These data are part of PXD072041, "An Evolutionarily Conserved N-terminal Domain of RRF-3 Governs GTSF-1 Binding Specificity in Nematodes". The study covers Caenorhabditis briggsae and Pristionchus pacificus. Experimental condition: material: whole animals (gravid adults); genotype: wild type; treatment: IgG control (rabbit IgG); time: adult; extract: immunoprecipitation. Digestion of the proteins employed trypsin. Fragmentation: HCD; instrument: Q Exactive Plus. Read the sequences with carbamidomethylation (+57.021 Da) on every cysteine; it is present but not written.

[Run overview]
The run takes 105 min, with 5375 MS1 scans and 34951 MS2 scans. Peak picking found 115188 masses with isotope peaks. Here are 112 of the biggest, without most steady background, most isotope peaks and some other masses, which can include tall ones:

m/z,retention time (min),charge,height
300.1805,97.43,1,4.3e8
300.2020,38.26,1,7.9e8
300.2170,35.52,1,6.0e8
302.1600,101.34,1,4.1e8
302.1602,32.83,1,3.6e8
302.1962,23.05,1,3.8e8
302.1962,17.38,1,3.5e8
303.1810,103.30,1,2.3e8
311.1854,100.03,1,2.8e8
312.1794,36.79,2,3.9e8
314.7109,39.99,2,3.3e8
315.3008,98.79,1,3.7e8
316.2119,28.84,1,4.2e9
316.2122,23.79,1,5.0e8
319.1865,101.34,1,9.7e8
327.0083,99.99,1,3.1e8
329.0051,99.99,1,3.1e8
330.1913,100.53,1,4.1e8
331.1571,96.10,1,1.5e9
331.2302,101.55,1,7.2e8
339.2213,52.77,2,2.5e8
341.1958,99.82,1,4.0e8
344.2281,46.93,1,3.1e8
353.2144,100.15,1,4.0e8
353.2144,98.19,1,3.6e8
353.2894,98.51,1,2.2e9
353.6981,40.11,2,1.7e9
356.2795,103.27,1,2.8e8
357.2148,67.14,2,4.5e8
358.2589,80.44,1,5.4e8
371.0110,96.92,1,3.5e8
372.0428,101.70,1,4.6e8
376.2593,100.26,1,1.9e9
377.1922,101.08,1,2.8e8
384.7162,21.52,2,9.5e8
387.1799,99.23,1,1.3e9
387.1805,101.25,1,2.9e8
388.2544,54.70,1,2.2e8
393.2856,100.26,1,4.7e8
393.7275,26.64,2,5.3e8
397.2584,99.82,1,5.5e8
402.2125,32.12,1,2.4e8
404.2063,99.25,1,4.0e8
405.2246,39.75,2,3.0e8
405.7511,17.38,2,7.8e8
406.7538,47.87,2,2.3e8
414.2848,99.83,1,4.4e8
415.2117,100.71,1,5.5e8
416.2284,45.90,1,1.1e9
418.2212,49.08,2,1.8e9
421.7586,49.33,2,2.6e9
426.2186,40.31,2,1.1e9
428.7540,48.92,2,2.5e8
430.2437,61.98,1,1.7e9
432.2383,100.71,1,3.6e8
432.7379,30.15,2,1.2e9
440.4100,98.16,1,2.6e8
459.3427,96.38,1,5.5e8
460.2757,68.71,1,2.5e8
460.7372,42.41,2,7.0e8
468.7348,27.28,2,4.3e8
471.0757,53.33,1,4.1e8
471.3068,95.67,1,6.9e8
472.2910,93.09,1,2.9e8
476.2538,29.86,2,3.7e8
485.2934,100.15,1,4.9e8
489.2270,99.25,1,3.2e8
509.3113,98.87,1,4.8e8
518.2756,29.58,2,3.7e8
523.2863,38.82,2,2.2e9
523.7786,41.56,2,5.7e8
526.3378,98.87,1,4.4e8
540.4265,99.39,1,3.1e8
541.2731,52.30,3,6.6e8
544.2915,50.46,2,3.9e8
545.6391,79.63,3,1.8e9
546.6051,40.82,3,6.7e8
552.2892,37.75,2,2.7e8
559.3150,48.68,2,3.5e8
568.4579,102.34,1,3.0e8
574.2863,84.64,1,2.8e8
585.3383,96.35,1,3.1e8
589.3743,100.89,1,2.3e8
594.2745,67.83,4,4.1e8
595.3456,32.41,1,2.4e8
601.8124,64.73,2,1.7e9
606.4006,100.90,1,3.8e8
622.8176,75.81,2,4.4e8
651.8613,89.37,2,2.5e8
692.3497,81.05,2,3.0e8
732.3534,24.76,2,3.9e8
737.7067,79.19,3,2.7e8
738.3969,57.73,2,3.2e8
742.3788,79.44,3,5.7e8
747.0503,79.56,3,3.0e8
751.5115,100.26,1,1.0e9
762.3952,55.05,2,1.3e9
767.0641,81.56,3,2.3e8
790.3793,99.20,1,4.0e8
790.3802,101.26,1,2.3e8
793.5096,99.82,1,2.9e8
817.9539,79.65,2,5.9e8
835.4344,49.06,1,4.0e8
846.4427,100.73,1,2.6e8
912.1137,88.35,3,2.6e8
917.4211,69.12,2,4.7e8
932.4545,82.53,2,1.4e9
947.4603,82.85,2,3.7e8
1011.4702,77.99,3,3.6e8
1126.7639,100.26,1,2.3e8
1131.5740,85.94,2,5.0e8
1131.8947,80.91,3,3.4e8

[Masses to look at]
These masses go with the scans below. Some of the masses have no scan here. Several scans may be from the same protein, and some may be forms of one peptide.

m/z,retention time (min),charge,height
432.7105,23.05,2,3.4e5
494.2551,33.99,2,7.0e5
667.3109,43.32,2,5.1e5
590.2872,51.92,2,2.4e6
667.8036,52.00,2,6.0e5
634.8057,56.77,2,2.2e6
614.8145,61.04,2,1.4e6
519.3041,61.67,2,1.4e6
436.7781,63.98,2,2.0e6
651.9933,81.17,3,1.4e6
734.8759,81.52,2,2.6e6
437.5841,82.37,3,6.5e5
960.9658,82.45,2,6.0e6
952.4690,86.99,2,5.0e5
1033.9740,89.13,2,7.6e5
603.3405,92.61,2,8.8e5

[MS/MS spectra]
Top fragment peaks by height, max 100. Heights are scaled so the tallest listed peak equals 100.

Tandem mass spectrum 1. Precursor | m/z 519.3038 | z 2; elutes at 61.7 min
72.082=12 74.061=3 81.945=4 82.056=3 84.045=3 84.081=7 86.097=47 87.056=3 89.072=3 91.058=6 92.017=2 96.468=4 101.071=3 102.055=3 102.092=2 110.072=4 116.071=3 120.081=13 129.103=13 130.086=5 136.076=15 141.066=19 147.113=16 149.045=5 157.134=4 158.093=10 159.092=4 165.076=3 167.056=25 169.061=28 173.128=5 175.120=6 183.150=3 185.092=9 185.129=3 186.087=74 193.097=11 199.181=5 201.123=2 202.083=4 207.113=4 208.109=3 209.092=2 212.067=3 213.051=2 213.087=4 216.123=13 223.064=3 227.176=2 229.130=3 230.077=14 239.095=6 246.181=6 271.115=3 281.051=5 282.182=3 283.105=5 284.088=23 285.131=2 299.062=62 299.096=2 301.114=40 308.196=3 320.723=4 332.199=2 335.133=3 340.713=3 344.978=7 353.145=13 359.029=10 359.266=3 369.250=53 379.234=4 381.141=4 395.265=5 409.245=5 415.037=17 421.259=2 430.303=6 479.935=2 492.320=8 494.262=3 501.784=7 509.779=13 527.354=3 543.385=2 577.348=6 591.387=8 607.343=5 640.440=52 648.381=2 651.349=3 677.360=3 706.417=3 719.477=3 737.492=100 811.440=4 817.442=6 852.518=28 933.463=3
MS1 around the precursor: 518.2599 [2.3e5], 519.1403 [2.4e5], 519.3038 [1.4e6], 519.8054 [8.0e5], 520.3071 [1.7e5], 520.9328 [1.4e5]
Annotation:
ion	m/z
Imm-V	72.08
Imm-K-NH3	84.08
Imm-L/I	86.10
Imm-N	87.06
y1-H2O	129.10
y1-NH3	130.09
y1	147.11
int(IA-CO)	157.13
a2	158.09
b2-NH3	169.06
int(DP-CO)	185.09
int(IA)	185.13
b2	186.09
int(ND-CO)	202.08
int(DP)	213.09
int(ND)	230.08
y2	246.18
int(PIA)	282.18
b3-H2O	283.11
b3-NH3	284.09
b3	301.11
int(PPI)	308.20
y6^2	320.72
y3	359.27
y7^2	369.25
int(PPIA)	379.23
b4-NH3	381.14
int(PIAL)	395.27
y4	430.30
int(PPIAL)	492.32
y5	543.39
int(PPIALV)	591.39
y6	640.44
y7	737.49
y8	852.52
Shortlist:
  ANDPPIALVK, near certain, 99%
Protein: Protein disulfide-isomerase (WBGene00099214, A0A454XVR7, Pristionchus pacificus)

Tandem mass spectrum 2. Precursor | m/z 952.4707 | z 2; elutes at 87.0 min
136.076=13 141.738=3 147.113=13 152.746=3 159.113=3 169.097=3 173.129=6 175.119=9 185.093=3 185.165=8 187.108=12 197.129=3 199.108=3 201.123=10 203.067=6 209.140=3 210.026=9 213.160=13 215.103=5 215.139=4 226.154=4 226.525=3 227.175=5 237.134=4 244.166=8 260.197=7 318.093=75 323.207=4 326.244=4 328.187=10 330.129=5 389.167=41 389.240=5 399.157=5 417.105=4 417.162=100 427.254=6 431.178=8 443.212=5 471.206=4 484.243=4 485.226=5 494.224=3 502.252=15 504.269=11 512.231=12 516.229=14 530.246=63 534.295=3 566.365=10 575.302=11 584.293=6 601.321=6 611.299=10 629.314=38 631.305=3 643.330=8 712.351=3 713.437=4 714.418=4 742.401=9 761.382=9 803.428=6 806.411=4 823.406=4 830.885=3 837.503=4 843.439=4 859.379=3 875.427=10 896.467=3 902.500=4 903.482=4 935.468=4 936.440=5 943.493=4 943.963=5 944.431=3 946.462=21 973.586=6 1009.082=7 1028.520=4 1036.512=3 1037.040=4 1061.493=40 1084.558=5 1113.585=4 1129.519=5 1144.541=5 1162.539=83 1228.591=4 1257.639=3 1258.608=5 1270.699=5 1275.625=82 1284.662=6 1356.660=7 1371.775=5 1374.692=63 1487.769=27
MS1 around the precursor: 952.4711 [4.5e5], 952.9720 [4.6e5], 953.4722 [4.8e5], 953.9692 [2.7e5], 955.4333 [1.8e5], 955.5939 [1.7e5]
Annotation:
ion	m/z
y1	147.11
int(VI-CO)	185.17
int(DV-CO)	187.11
int(LT-H2O)	197.13
b2	203.07
int(VI)	213.16
int(DV)	215.10
int(LT)	215.14
y2	260.20
b3	318.09
int(IVL)	326.24
int(DVI)	328.19
int(DDV)	330.13
a4	389.17
y3	389.24
b4	417.16
int(DVIV)	427.25
int(DDVI)	443.21
a5	502.25
y4	504.27
b5-H2O	512.23
b5	530.25
y5	575.30
a6	601.32
b6-H2O	611.30
b6	629.31
b7	742.40
y6	761.38
b8	843.44
y7	875.43
prec-NH3^2	943.96
y8	946.46
y9	1061.49
y10	1162.54
y11-NH3	1258.61
y11	1275.63
y12	1374.69
y13	1487.77
Shortlist:
  SDDVIVLTDANWADEIK, near certain, 99%
Protein: Protein disulfide-isomerase (WBGene00099214, A0A454XVR7, Pristionchus pacificus)

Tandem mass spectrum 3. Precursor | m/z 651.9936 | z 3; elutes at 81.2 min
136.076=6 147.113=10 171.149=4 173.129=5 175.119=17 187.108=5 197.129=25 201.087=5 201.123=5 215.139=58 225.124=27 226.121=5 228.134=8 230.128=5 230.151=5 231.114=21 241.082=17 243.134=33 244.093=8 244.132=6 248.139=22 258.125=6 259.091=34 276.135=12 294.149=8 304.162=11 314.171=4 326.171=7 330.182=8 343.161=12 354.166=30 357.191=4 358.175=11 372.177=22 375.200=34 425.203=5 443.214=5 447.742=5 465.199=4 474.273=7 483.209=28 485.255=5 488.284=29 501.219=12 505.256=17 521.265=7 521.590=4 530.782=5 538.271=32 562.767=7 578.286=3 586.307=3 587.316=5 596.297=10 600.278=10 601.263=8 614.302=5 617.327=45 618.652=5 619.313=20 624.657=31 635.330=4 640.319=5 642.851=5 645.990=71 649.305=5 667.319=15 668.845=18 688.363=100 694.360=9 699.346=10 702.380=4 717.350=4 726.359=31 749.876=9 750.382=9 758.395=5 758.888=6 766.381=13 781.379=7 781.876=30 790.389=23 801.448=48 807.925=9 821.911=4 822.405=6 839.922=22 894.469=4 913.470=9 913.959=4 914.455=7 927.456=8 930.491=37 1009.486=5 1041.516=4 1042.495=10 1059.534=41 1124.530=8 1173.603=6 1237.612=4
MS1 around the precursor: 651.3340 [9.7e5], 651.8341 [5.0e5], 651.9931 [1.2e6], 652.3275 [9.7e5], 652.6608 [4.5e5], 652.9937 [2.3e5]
Annotation:
ion	m/z
y1	147.11
y2-CH4SO	230.15
a2	248.14
b2-H2O	258.13
b2	276.14
y2	294.15
int(VEP)	326.17
int(VQD)	343.16
b3-H2O	357.19
b3-NH3	358.18
b3	375.20
int(DVLD)	443.21
y7^2	447.74
y4-CH4SO	474.27
b4-H2O	485.26
y8^2	505.26
y4	538.27
y9^2	562.77
b5-H2O	600.28
b5-NH3	601.26
y10^2	619.31
b11-H2O^2	635.33
prec-H2O^3	645.99
y5-H2O	649.31
y5	667.32
y11^2	668.85
y12-CH4SO^2	694.36
b6-H2O	699.35
y6-CH4SO	702.38
b6	717.35
y12^2	726.36
y6	766.38
y13-H2O^2	781.38
y13-NH3^2	781.88
y13^2	790.39
y14-CH4SO^2	807.93
b14-H2O^2	821.91
b14-NH3^2	822.41
y14^2	839.92
y7	894.47
b8-H2O	927.46
b9-H2O	1042.50
y9	1124.53
y10	1237.61
Shortlist:
  QFVQDVLDDKVEPFM[Oxidation]K, near certain, 99%
Protein: Protein disulfide-isomerase (WBGene00099214, A0A454XVR7, Pristionchus pacificus)

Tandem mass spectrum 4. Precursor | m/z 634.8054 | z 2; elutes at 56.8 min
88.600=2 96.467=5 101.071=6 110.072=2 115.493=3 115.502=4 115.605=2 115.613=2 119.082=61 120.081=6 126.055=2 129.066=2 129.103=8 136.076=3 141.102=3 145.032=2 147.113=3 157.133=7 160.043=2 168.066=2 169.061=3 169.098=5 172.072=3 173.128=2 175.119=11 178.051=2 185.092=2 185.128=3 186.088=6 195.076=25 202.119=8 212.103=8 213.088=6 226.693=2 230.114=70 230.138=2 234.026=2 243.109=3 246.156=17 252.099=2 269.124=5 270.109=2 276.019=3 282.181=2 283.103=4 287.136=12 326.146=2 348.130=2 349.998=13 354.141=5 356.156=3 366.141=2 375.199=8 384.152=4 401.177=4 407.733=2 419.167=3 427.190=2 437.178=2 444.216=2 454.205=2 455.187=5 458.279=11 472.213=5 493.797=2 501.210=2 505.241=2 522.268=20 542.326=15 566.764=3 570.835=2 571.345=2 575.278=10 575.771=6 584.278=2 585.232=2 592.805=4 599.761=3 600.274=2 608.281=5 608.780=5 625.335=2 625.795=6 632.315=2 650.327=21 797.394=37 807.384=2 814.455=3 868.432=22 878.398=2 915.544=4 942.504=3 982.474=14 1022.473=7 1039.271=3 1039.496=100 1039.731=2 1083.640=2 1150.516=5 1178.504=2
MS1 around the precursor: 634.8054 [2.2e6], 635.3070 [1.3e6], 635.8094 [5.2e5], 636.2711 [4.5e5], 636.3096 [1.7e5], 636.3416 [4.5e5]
Annotation:
ion	m/z
Imm-Q	101.07
Imm-F	120.08
int(GN)	172.07
y1	175.12
int(QG)	186.09
a2	202.12
b2-H2O	212.10
b2-NH3	213.09
b2	230.11
int(GNA)	243.11
y2	246.16
b3-H2O	269.12
b3-NH3	270.11
b3	287.14
y3	375.20
b4-NH3	384.15
b4	401.18
b5-H2O	454.21
b5-NH3	455.19
b5	472.21
y4-NH3	505.24
y4	522.27
y10-H2O^2	575.28
y10-NH3^2	575.77
y10^2	584.28
prec-H2O^2	625.80
y5-H2O	632.32
y5	650.33
y6	797.39
y7	868.43
y8	982.47
y9-NH3	1022.47
y9	1039.50
Shortlist:
  TQGNAFQFEAR, near certain, 99%
Protein: Protein disulfide-isomerase (WBGene00099214, A0A454XVR7, Pristionchus pacificus)

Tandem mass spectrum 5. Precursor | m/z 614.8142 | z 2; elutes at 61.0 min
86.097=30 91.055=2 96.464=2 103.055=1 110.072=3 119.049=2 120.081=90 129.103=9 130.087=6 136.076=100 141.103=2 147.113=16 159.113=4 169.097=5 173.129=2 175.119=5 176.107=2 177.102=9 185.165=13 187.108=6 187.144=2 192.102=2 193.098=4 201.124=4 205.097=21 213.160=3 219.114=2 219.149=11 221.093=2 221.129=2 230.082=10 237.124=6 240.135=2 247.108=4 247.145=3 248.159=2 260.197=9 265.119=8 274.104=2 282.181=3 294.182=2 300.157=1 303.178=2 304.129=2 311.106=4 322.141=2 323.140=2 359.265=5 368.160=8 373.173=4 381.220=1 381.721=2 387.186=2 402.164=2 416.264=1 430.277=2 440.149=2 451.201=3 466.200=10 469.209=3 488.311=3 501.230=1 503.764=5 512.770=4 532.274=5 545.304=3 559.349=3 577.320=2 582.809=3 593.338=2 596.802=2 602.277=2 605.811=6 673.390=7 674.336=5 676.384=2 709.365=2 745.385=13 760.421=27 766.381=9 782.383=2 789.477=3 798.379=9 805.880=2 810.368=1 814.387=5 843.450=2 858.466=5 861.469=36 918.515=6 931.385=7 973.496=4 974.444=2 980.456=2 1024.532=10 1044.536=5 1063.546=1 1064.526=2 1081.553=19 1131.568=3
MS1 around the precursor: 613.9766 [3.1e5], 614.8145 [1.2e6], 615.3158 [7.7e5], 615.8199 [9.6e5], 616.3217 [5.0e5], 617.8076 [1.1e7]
Annotation:
ion	m/z
Imm-L/I	86.10
Imm-F	120.08
y1-H2O	129.10
y1-NH3	130.09
Imm-Y	136.08
y1	147.11
a2	177.10
int(VL-CO)	185.17
int(GY-CO)	193.10
b2	205.10
int(VL)	213.16
int(GY)	221.09
int(YT-CO)	237.12
int(YT-H2O)	247.11
y2	260.20
int(YT)	265.12
int(AEV)	300.16
int(GYT-H2O)	304.13
int(GYT)	322.14
y3	359.27
b3	368.16
int(SNAE)	402.16
b4-H2O	451.20
b4	469.21
y4	488.31
y9-H2O^2	503.76
y9^2	512.77
y10-H2O^2	532.27
y5	559.35
prec-H2O^2	605.81
y6	673.39
y7	760.42
y8	861.47
y9	1024.53
y10-H2O	1063.55
y10-NH3	1064.53
y10	1081.55
Shortlist:
  FGYTSNAEVLK, near certain, 99%
Protein: Protein disulfide-isomerase (WBGene00099214, A0A454XVR7, Pristionchus pacificus)

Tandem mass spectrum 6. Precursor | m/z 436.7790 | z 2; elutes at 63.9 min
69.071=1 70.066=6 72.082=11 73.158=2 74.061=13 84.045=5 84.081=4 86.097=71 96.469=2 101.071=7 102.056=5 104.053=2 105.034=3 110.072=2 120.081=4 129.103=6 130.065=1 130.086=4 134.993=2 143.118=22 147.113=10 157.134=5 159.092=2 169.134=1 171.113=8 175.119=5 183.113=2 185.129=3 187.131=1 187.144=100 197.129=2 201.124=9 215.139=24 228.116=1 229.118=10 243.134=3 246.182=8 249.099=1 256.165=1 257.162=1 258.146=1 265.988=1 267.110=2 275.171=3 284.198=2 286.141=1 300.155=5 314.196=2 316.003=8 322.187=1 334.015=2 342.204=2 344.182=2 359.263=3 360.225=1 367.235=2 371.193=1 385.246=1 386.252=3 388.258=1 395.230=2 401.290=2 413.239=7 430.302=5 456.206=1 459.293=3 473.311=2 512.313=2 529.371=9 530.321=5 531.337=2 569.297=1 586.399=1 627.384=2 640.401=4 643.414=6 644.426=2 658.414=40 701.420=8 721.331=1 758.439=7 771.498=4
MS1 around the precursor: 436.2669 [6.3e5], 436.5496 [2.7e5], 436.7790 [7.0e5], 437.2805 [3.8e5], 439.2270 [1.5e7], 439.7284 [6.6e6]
Annotation:
ion	m/z
Imm-V	72.08
a1	74.06
Imm-E-H2O	84.05
Imm-K-NH3	84.08
Imm-L/I	86.10
Imm-E	102.06
y1-H2O	129.10
y1-NH3	130.09
int(VA-CO)	143.12
y1	147.11
int(AL-CO)	157.13
int(VA)	171.11
int(AL)	185.13
a2	187.14
b2-H2O	197.13
int(EV-CO)	201.12
b2	215.14
int(EV)	229.12
int(LE)	243.13
y2	246.18
int(VAL)	284.20
int(EVA)	300.16
int(LEV)	342.20
b3	344.18
y3	359.26
y7^2	386.25
int(LEVA)	413.24
y4	430.30
y5	529.37
y6-H2O	640.40
y6	658.41
y7	771.50
Shortlist:
  TLEVALVK, near certain, 99%
Protein: Protein disulfide-isomerase (WBGene00099214, A0A454XVR7, Pristionchus pacificus)

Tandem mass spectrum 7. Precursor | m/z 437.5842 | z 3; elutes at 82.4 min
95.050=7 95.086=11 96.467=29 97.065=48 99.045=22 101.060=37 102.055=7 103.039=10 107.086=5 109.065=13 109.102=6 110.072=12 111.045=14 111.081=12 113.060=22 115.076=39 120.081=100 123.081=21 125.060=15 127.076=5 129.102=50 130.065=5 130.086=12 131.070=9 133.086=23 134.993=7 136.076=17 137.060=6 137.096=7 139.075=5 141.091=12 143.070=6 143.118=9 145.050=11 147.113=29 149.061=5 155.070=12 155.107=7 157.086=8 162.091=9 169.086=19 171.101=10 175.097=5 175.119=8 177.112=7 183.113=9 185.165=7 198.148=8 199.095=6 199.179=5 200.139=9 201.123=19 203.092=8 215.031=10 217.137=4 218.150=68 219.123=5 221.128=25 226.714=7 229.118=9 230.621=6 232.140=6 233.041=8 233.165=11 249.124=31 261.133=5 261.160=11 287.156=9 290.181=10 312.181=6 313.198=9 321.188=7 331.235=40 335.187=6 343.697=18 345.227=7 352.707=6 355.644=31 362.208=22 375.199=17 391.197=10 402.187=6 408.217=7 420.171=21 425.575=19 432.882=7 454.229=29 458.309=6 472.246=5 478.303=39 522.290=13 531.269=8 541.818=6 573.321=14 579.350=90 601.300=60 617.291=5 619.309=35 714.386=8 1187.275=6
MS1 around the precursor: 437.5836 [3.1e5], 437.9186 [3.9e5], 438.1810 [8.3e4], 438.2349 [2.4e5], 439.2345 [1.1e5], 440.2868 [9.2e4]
Annotation:
ion	m/z
a1	102.06
Imm-F	120.08
y1-H2O	129.10
y1-NH3	130.09
y1	147.11
y2-H2O	200.14
a2	201.12
y2	218.15
b2	229.12
y5^2	290.18
y3	331.24
int(FIT)	362.21
int(KDF)	391.20
b7-H2O^2	408.22
b4-H2O	454.23
b4	472.25
y4	478.30
y9^2	541.82
y5	579.35
b5-H2O	601.30
b5	619.31
b6-H2O	714.39
Shortlist:
  EVKDFITFIAK, near certain, 99%
Protein: Protein disulfide-isomerase (WBGene00099214, A0A454XVR7, Pristionchus pacificus)

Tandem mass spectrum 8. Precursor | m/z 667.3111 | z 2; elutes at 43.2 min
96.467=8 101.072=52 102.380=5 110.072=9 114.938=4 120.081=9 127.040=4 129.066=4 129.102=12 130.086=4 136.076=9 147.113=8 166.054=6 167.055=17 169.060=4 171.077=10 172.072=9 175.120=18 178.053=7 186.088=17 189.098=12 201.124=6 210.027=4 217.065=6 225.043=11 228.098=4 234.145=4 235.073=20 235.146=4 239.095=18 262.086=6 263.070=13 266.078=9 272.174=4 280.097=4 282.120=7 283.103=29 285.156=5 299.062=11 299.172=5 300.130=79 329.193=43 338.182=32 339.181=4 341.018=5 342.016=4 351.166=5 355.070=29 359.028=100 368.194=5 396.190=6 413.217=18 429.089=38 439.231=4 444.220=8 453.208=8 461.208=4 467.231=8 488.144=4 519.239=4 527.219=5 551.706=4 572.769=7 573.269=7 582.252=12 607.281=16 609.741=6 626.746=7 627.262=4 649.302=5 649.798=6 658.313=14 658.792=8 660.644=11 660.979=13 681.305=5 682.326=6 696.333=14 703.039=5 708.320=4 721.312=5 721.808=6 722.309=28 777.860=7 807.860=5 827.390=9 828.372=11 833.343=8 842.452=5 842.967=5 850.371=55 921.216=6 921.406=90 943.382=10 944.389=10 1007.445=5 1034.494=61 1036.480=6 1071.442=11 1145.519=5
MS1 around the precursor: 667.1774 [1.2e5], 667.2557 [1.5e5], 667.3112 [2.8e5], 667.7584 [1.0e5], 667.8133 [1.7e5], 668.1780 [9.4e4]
Annotation:
ion	m/z
Imm-Q	101.07
Imm-Y	136.08
b2	172.07
y1	175.12
int(GQ)	186.09
y2	272.17
b3-H2O	282.12
b3-NH3	283.10
int(GQL)	299.17
b3	300.13
y3	329.19
b4-NH3	396.19
b4	413.22
y4	444.22
y8^2	461.21
b5-NH3	467.23
y10-H2O^2	572.77
y10-NH3^2	573.27
y5	607.28
prec-H2O^2	658.31
prec-NH3^2	658.79
y6	722.31
y7-NH3	833.34
y7	850.37
y8	921.41
y9	1034.49
y10-NH3	1145.52
Shortlist:
  NGQLAQDYDGPR, near certain, 99%
Protein: Protein disulfide-isomerase (WBGene00099214, A0A454XVR7, Pristionchus pacificus)

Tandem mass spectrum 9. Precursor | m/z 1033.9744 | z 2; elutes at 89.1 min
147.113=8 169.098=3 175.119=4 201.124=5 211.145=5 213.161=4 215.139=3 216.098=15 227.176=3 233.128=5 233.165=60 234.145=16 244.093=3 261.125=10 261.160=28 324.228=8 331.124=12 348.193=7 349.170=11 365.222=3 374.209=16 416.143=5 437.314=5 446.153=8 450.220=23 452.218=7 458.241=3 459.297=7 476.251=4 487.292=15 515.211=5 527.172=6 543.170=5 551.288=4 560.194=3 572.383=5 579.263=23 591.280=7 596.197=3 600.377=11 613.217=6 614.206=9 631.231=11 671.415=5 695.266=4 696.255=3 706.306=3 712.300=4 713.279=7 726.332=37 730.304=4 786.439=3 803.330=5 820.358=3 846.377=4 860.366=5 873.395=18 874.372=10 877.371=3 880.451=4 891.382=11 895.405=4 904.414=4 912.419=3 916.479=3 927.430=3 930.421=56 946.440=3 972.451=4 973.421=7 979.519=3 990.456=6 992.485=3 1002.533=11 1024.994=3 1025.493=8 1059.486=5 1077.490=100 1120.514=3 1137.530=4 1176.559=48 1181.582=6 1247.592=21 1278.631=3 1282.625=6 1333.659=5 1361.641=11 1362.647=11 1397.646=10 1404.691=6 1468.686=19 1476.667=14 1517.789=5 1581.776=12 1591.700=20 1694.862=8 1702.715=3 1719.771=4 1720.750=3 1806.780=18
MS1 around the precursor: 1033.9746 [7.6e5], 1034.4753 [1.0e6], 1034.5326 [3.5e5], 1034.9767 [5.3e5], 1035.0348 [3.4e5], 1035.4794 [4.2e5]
Annotation:
ion	m/z
y1	147.11
int(IS)	201.12
int(SQ)	216.10
a2	233.17
y2	234.15
int(QD)	244.09
b2	261.16
int(SQD)	331.12
b3	348.19
y3	349.17
int(DDNA)	416.14
int(SQDD)	446.15
y4	450.22
b4-H2O	458.24
b4	476.25
y5	579.26
b5	591.28
b6	706.31
y6	726.33
b7-NH3	803.33
b7	820.36
y7	873.40
b8	891.38
y8-H2O	912.42
y8	930.42
b9-H2O	972.45
b9-NH3	973.42
b9	990.46
y9-H2O	1059.49
y9	1077.49
b10	1137.53
y10	1176.56
y11	1247.59
y12	1361.64
y12 isotope	1362.65
y13	1476.67
y14	1591.70
y15-NH3	1702.72
y16	1806.78
Shortlist:
  FISQDDNAVFGFFETDSK, near certain, 99%
Protein: Protein disulfide-isomerase (WBGene00099214, A0A454XVR7, Pristionchus pacificus)
Apparently also in the isolation window: YPIIIADTSDVESLVSM[Oxidation]AK [z=2] - b2 261.13, b3 374.21, y4 452.22, b4 487.29, y5 551.29, b5 600.38, b6 671.42, b7 786.44, y8 880.45, y9 979.52, y12 1282.63, y13 1397.65, b13 1404.69, y14 1468.69, y15 1581.78, y16 1694.86

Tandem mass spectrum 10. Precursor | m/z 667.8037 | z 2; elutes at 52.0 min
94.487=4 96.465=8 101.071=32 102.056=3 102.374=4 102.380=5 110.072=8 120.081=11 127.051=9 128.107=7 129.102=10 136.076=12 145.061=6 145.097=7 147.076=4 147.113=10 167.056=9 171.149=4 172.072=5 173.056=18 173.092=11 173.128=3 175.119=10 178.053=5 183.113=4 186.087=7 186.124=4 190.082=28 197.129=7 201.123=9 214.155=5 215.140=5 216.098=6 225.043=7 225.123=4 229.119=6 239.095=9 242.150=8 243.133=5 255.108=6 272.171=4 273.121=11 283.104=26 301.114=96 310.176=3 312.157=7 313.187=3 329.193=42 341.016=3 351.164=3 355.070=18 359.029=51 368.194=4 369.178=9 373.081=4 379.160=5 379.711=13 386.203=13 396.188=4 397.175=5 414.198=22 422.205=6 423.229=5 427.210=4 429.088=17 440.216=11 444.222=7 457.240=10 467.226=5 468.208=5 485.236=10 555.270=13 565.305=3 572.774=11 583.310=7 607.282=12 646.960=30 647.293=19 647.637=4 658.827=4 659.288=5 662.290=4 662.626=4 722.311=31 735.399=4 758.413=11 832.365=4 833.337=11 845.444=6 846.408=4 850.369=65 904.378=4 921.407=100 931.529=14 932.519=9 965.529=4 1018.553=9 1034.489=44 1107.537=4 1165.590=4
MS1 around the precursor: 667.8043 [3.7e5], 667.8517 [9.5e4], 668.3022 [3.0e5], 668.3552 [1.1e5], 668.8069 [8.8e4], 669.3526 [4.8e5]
Relative to scan 8, this peptide measures about 0.99 Da heavier. Recurring here: scan 8's y2, y3, y4, y5, y6, y7, y8 and y9. Moved by the same mass: scan 8's b2 to 173.06, b3 to 301.11, b4 to 414.20.
Annotation:
ion	m/z
Imm-Q	101.07
Imm-Y	136.08
a2	145.06
b2	173.06
y1	175.12
int(GQ)	186.09
int(QL-CO)	214.16
int(QL)	242.15
y2	272.17
a3	273.12
b3-H2O	283.10
b3	301.11
int(QLA)	313.19
y3	329.19
a4	386.20
b4-H2O	396.19
b4-NH3	397.18
b4	414.20
y4	444.22
a5	457.24
b5-H2O	467.23
b5-NH3	468.21
b5	485.24
y10-H2O^2	572.77
y5	607.28
prec-NH3^2	659.29
y6	722.31
y7-H2O	832.37
y7-NH3	833.34
y7	850.37
y8-NH3	904.38
y8	921.41
y9	1034.49
Shortlist:
  N[Deamidated]GQLAQDYDGPR, near certain, 98%
Protein: Protein disulfide-isomerase (WBGene00099214, A0A454XVR7, Pristionchus pacificus)

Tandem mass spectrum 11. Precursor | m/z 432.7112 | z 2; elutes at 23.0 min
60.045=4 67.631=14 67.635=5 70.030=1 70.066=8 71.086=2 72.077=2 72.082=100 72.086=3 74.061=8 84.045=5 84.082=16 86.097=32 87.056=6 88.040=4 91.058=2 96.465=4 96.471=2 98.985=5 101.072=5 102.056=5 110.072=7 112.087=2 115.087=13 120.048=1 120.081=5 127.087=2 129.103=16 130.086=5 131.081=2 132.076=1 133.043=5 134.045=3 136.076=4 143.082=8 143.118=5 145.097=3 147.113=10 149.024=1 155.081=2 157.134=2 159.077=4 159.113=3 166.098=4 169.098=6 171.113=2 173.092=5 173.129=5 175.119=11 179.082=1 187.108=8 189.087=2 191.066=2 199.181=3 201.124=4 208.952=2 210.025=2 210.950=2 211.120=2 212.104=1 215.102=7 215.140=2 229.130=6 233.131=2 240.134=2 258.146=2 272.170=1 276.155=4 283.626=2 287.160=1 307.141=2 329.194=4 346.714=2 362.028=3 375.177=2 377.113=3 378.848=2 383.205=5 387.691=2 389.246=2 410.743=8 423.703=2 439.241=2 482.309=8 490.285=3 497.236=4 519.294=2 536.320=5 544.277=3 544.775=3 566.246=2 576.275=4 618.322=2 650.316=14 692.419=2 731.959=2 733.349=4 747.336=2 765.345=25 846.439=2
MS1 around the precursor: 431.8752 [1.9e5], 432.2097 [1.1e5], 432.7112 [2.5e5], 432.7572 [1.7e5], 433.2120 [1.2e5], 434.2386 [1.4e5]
Annotation:
ion	m/z
Imm-V	72.08
Imm-T	74.06
Imm-E-H2O	84.05
Imm-K-NH3	84.08
Imm-L/I	86.10
Imm-D	88.04
Imm-E	102.06
y1-H2O	129.10
y1-NH3	130.09
Imm-C(cam)	133.04
y1	147.11
a2	187.11
b2	215.10
y2-H2O	258.15
y2	276.16
int(DCT)	377.11
prec-H2O^2	423.70
y4	490.29
y5	650.32
y6-H2O	747.34
y6	765.35
Shortlist:
  VDCTIEK, near certain, 99%
Protein: Protein disulfide-isomerase (WBGene00099214, A0A454XVR7, Pristionchus pacificus)

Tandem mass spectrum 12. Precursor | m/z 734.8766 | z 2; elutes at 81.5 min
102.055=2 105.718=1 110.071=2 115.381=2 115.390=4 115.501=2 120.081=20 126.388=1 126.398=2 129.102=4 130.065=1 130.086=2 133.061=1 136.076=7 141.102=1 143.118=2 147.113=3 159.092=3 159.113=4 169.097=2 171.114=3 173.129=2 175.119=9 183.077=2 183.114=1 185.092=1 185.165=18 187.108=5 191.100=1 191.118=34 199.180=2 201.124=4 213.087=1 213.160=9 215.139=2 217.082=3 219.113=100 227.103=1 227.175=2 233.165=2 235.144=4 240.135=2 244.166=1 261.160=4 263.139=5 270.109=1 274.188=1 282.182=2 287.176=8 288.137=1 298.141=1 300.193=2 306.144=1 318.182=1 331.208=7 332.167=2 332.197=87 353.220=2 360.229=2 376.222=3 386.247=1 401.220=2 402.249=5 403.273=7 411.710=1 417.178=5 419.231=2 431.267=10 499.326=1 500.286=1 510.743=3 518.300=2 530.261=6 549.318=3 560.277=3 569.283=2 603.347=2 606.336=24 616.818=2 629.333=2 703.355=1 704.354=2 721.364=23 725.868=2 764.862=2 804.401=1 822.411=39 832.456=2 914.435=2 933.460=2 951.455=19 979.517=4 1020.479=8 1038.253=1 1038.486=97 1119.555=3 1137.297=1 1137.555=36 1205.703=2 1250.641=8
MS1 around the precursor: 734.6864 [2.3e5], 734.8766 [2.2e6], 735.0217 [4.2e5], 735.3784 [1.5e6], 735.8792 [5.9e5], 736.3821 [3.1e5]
Annotation:
ion	m/z
Imm-E	102.06
Imm-F	120.08
int(VS-CO)	159.11
int(VS-H2O)	169.10
y1	175.12
int(LV-CO)	185.17
int(VS)	187.11
a2	191.12
int(LV)	213.16
int(SE)	217.08
b2	219.11
int(FL-CO)	233.17
int(FL)	261.16
y2	274.19
int(LVS-H2O)	282.18
int(LVS)	300.19
y3	331.21
b3	332.20
int(FLV)	360.23
y4	402.25
a4	403.27
y8^2	411.71
b4	431.27
b5-H2O	500.29
y10-H2O^2	510.74
b5	518.30
y5	549.32
y11-H2O^2	560.28
y11^2	569.28
y6	606.34
y12-H2O^2	616.82
b6-H2O	629.33
y7	721.36
prec-H2O^2	725.87
y8-H2O	804.40
y8	822.41
y9	951.46
y10-H2O	1020.48
y10	1038.49
y11-H2O	1119.56
y11	1137.56
y12	1250.64
Shortlist:
  AFLVSETN[Deamidated]GFAGVR, near certain, 99%
Protein: Protein disulfide-isomerase (WBGene00099214, A0A454XVR7, Pristionchus pacificus)

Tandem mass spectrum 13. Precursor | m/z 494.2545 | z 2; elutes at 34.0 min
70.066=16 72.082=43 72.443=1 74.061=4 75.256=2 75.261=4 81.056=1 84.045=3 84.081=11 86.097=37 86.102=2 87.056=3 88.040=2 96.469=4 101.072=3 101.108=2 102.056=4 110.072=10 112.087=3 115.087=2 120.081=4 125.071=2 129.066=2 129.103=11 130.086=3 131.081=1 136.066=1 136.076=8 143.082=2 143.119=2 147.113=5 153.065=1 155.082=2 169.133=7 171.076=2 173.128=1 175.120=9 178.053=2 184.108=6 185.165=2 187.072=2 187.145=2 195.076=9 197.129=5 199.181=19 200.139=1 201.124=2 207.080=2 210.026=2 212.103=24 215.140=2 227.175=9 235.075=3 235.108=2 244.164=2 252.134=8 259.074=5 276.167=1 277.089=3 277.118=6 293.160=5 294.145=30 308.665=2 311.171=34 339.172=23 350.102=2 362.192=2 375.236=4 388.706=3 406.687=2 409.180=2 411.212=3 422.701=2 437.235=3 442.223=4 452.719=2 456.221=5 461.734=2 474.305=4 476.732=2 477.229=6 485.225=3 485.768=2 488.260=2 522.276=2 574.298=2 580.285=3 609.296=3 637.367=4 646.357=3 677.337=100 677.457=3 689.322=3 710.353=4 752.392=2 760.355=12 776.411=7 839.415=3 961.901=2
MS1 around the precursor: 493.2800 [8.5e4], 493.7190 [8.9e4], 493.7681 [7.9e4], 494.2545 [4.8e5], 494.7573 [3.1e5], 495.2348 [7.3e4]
Annotation:
ion	m/z
Imm-P	70.07
Imm-V	72.08
a1	87.06
int(AG-CO)	101.07
Imm-R-NH3	112.09
int(AG)	129.07
Imm-Y	136.08
int(PV-CO)	169.13
y1	175.12
a2	184.11
b2-NH3	195.08
int(PV)	197.13
b2	212.10
b3-H2O	293.16
b3-NH3	294.15
b3	311.17
y6^2	339.17
y7^2	388.71
y8^2	437.24
y5	580.29
y6	677.34
y7	776.41
Shortlist:
  NPVPYNAGR, likely, 65%
Protein: Protein disulfide-isomerase (WBGene00099214, A0A454XVR7, Pristionchus pacificus), if the peptide is right

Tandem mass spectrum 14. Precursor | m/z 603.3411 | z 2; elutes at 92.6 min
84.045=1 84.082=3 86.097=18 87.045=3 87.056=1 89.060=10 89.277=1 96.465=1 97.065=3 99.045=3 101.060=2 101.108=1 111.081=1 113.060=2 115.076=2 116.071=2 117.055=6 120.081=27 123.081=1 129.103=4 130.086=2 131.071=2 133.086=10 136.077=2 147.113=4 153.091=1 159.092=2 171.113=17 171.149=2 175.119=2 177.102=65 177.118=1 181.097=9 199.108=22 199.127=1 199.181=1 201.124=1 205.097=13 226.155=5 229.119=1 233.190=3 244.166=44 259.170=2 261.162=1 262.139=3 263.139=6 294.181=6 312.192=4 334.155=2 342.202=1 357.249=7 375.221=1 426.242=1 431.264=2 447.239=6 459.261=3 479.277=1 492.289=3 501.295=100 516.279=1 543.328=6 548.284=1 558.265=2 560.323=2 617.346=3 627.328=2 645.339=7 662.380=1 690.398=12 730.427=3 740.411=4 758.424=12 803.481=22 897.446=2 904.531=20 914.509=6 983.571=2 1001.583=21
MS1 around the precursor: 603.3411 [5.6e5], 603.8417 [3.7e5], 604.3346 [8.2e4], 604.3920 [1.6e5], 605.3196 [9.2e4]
Annotation:
ion	m/z
Imm-K-NH3	84.08
Imm-L/I	86.10
Imm-K	101.11
Imm-F	120.08
y1-H2O	129.10
y1-NH3	130.09
y1	147.11
Imm-W	159.09
int(PT-CO)	171.11
a2	177.10
int(PT-H2O)	181.10
int(PT)	199.11
b2	205.10
y2-H2O	226.16
y2	244.17
int(LF)	261.16
int(PTL-H2O)	294.18
int(PTL)	312.19
int(FW)	334.16
y3	357.25
int(LFW)	447.24
int(FPTL)	459.26
y8-H2O^2	492.29
y8^2	501.30
b5	516.28
y4	543.33
int(TLFW)	548.28
int(LFWL)	560.32
b6-H2O	645.34
y5	690.40
int(PTLFWL)	758.42
y6	803.48
y7	904.53
y8-H2O	983.57
y8	1001.58
Shortlist:
  GFPTLFWLPK, near certain, 99%
Protein: Protein disulfide-isomerase (WBGene00099214, A0A454XVR7, Pristionchus pacificus)

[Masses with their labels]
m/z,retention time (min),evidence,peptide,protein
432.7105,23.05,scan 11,VDCTIEK,Protein disulfide-isomerase (A0A454XVR7)
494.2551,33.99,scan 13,NPVPYNAGR (uncertain),"Protein disulfide-isomerase (A0A454XVR7), if the peptide is right"
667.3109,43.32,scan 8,NGQLAQDYDGPR,Protein disulfide-isomerase (A0A454XVR7)
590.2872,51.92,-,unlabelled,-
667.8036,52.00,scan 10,N[Deamidated]GQLAQDYDGPR,Protein disulfide-isomerase (A0A454XVR7)
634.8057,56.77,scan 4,TQGNAFQFEAR,Protein disulfide-isomerase (A0A454XVR7)
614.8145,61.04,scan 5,FGYTSNAEVLK,Protein disulfide-isomerase (A0A454XVR7)
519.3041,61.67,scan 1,ANDPPIALVK,Protein disulfide-isomerase (A0A454XVR7)
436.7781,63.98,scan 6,TLEVALVK,Protein disulfide-isomerase (A0A454XVR7)
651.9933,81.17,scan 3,QFVQDVLDDKVEPFM[Oxidation]K,Protein disulfide-isomerase (A0A454XVR7)
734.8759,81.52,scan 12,AFLVSETN[Deamidated]GFAGVR,Protein disulfide-isomerase (A0A454XVR7)
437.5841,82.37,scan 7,EVKDFITFIAK,Protein disulfide-isomerase (A0A454XVR7)
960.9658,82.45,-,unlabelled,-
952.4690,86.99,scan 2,SDDVIVLTDANWADEIK,Protein disulfide-isomerase (A0A454XVR7)
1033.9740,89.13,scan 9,FISQDDNAVFGFFETDSK,Protein disulfide-isomerase (A0A454XVR7)
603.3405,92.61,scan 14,GFPTLFWLPK,Protein disulfide-isomerase (A0A454XVR7)

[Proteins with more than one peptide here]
- Scans 1, 2, 3, 4, 5, 6, 7, 8, 9, 10, 11, 12 and 14: 12 peptides of Protein disulfide-isomerase (WBGene00099214, A0A454XVR7, Pristionchus pacificus). These scans cover residues 18-42, 67-83, 102-113, 142-159, 177-187, 225-249, 337-352, 433-442 and 456-466 of its 488 residues. Scan 13 may belong here too.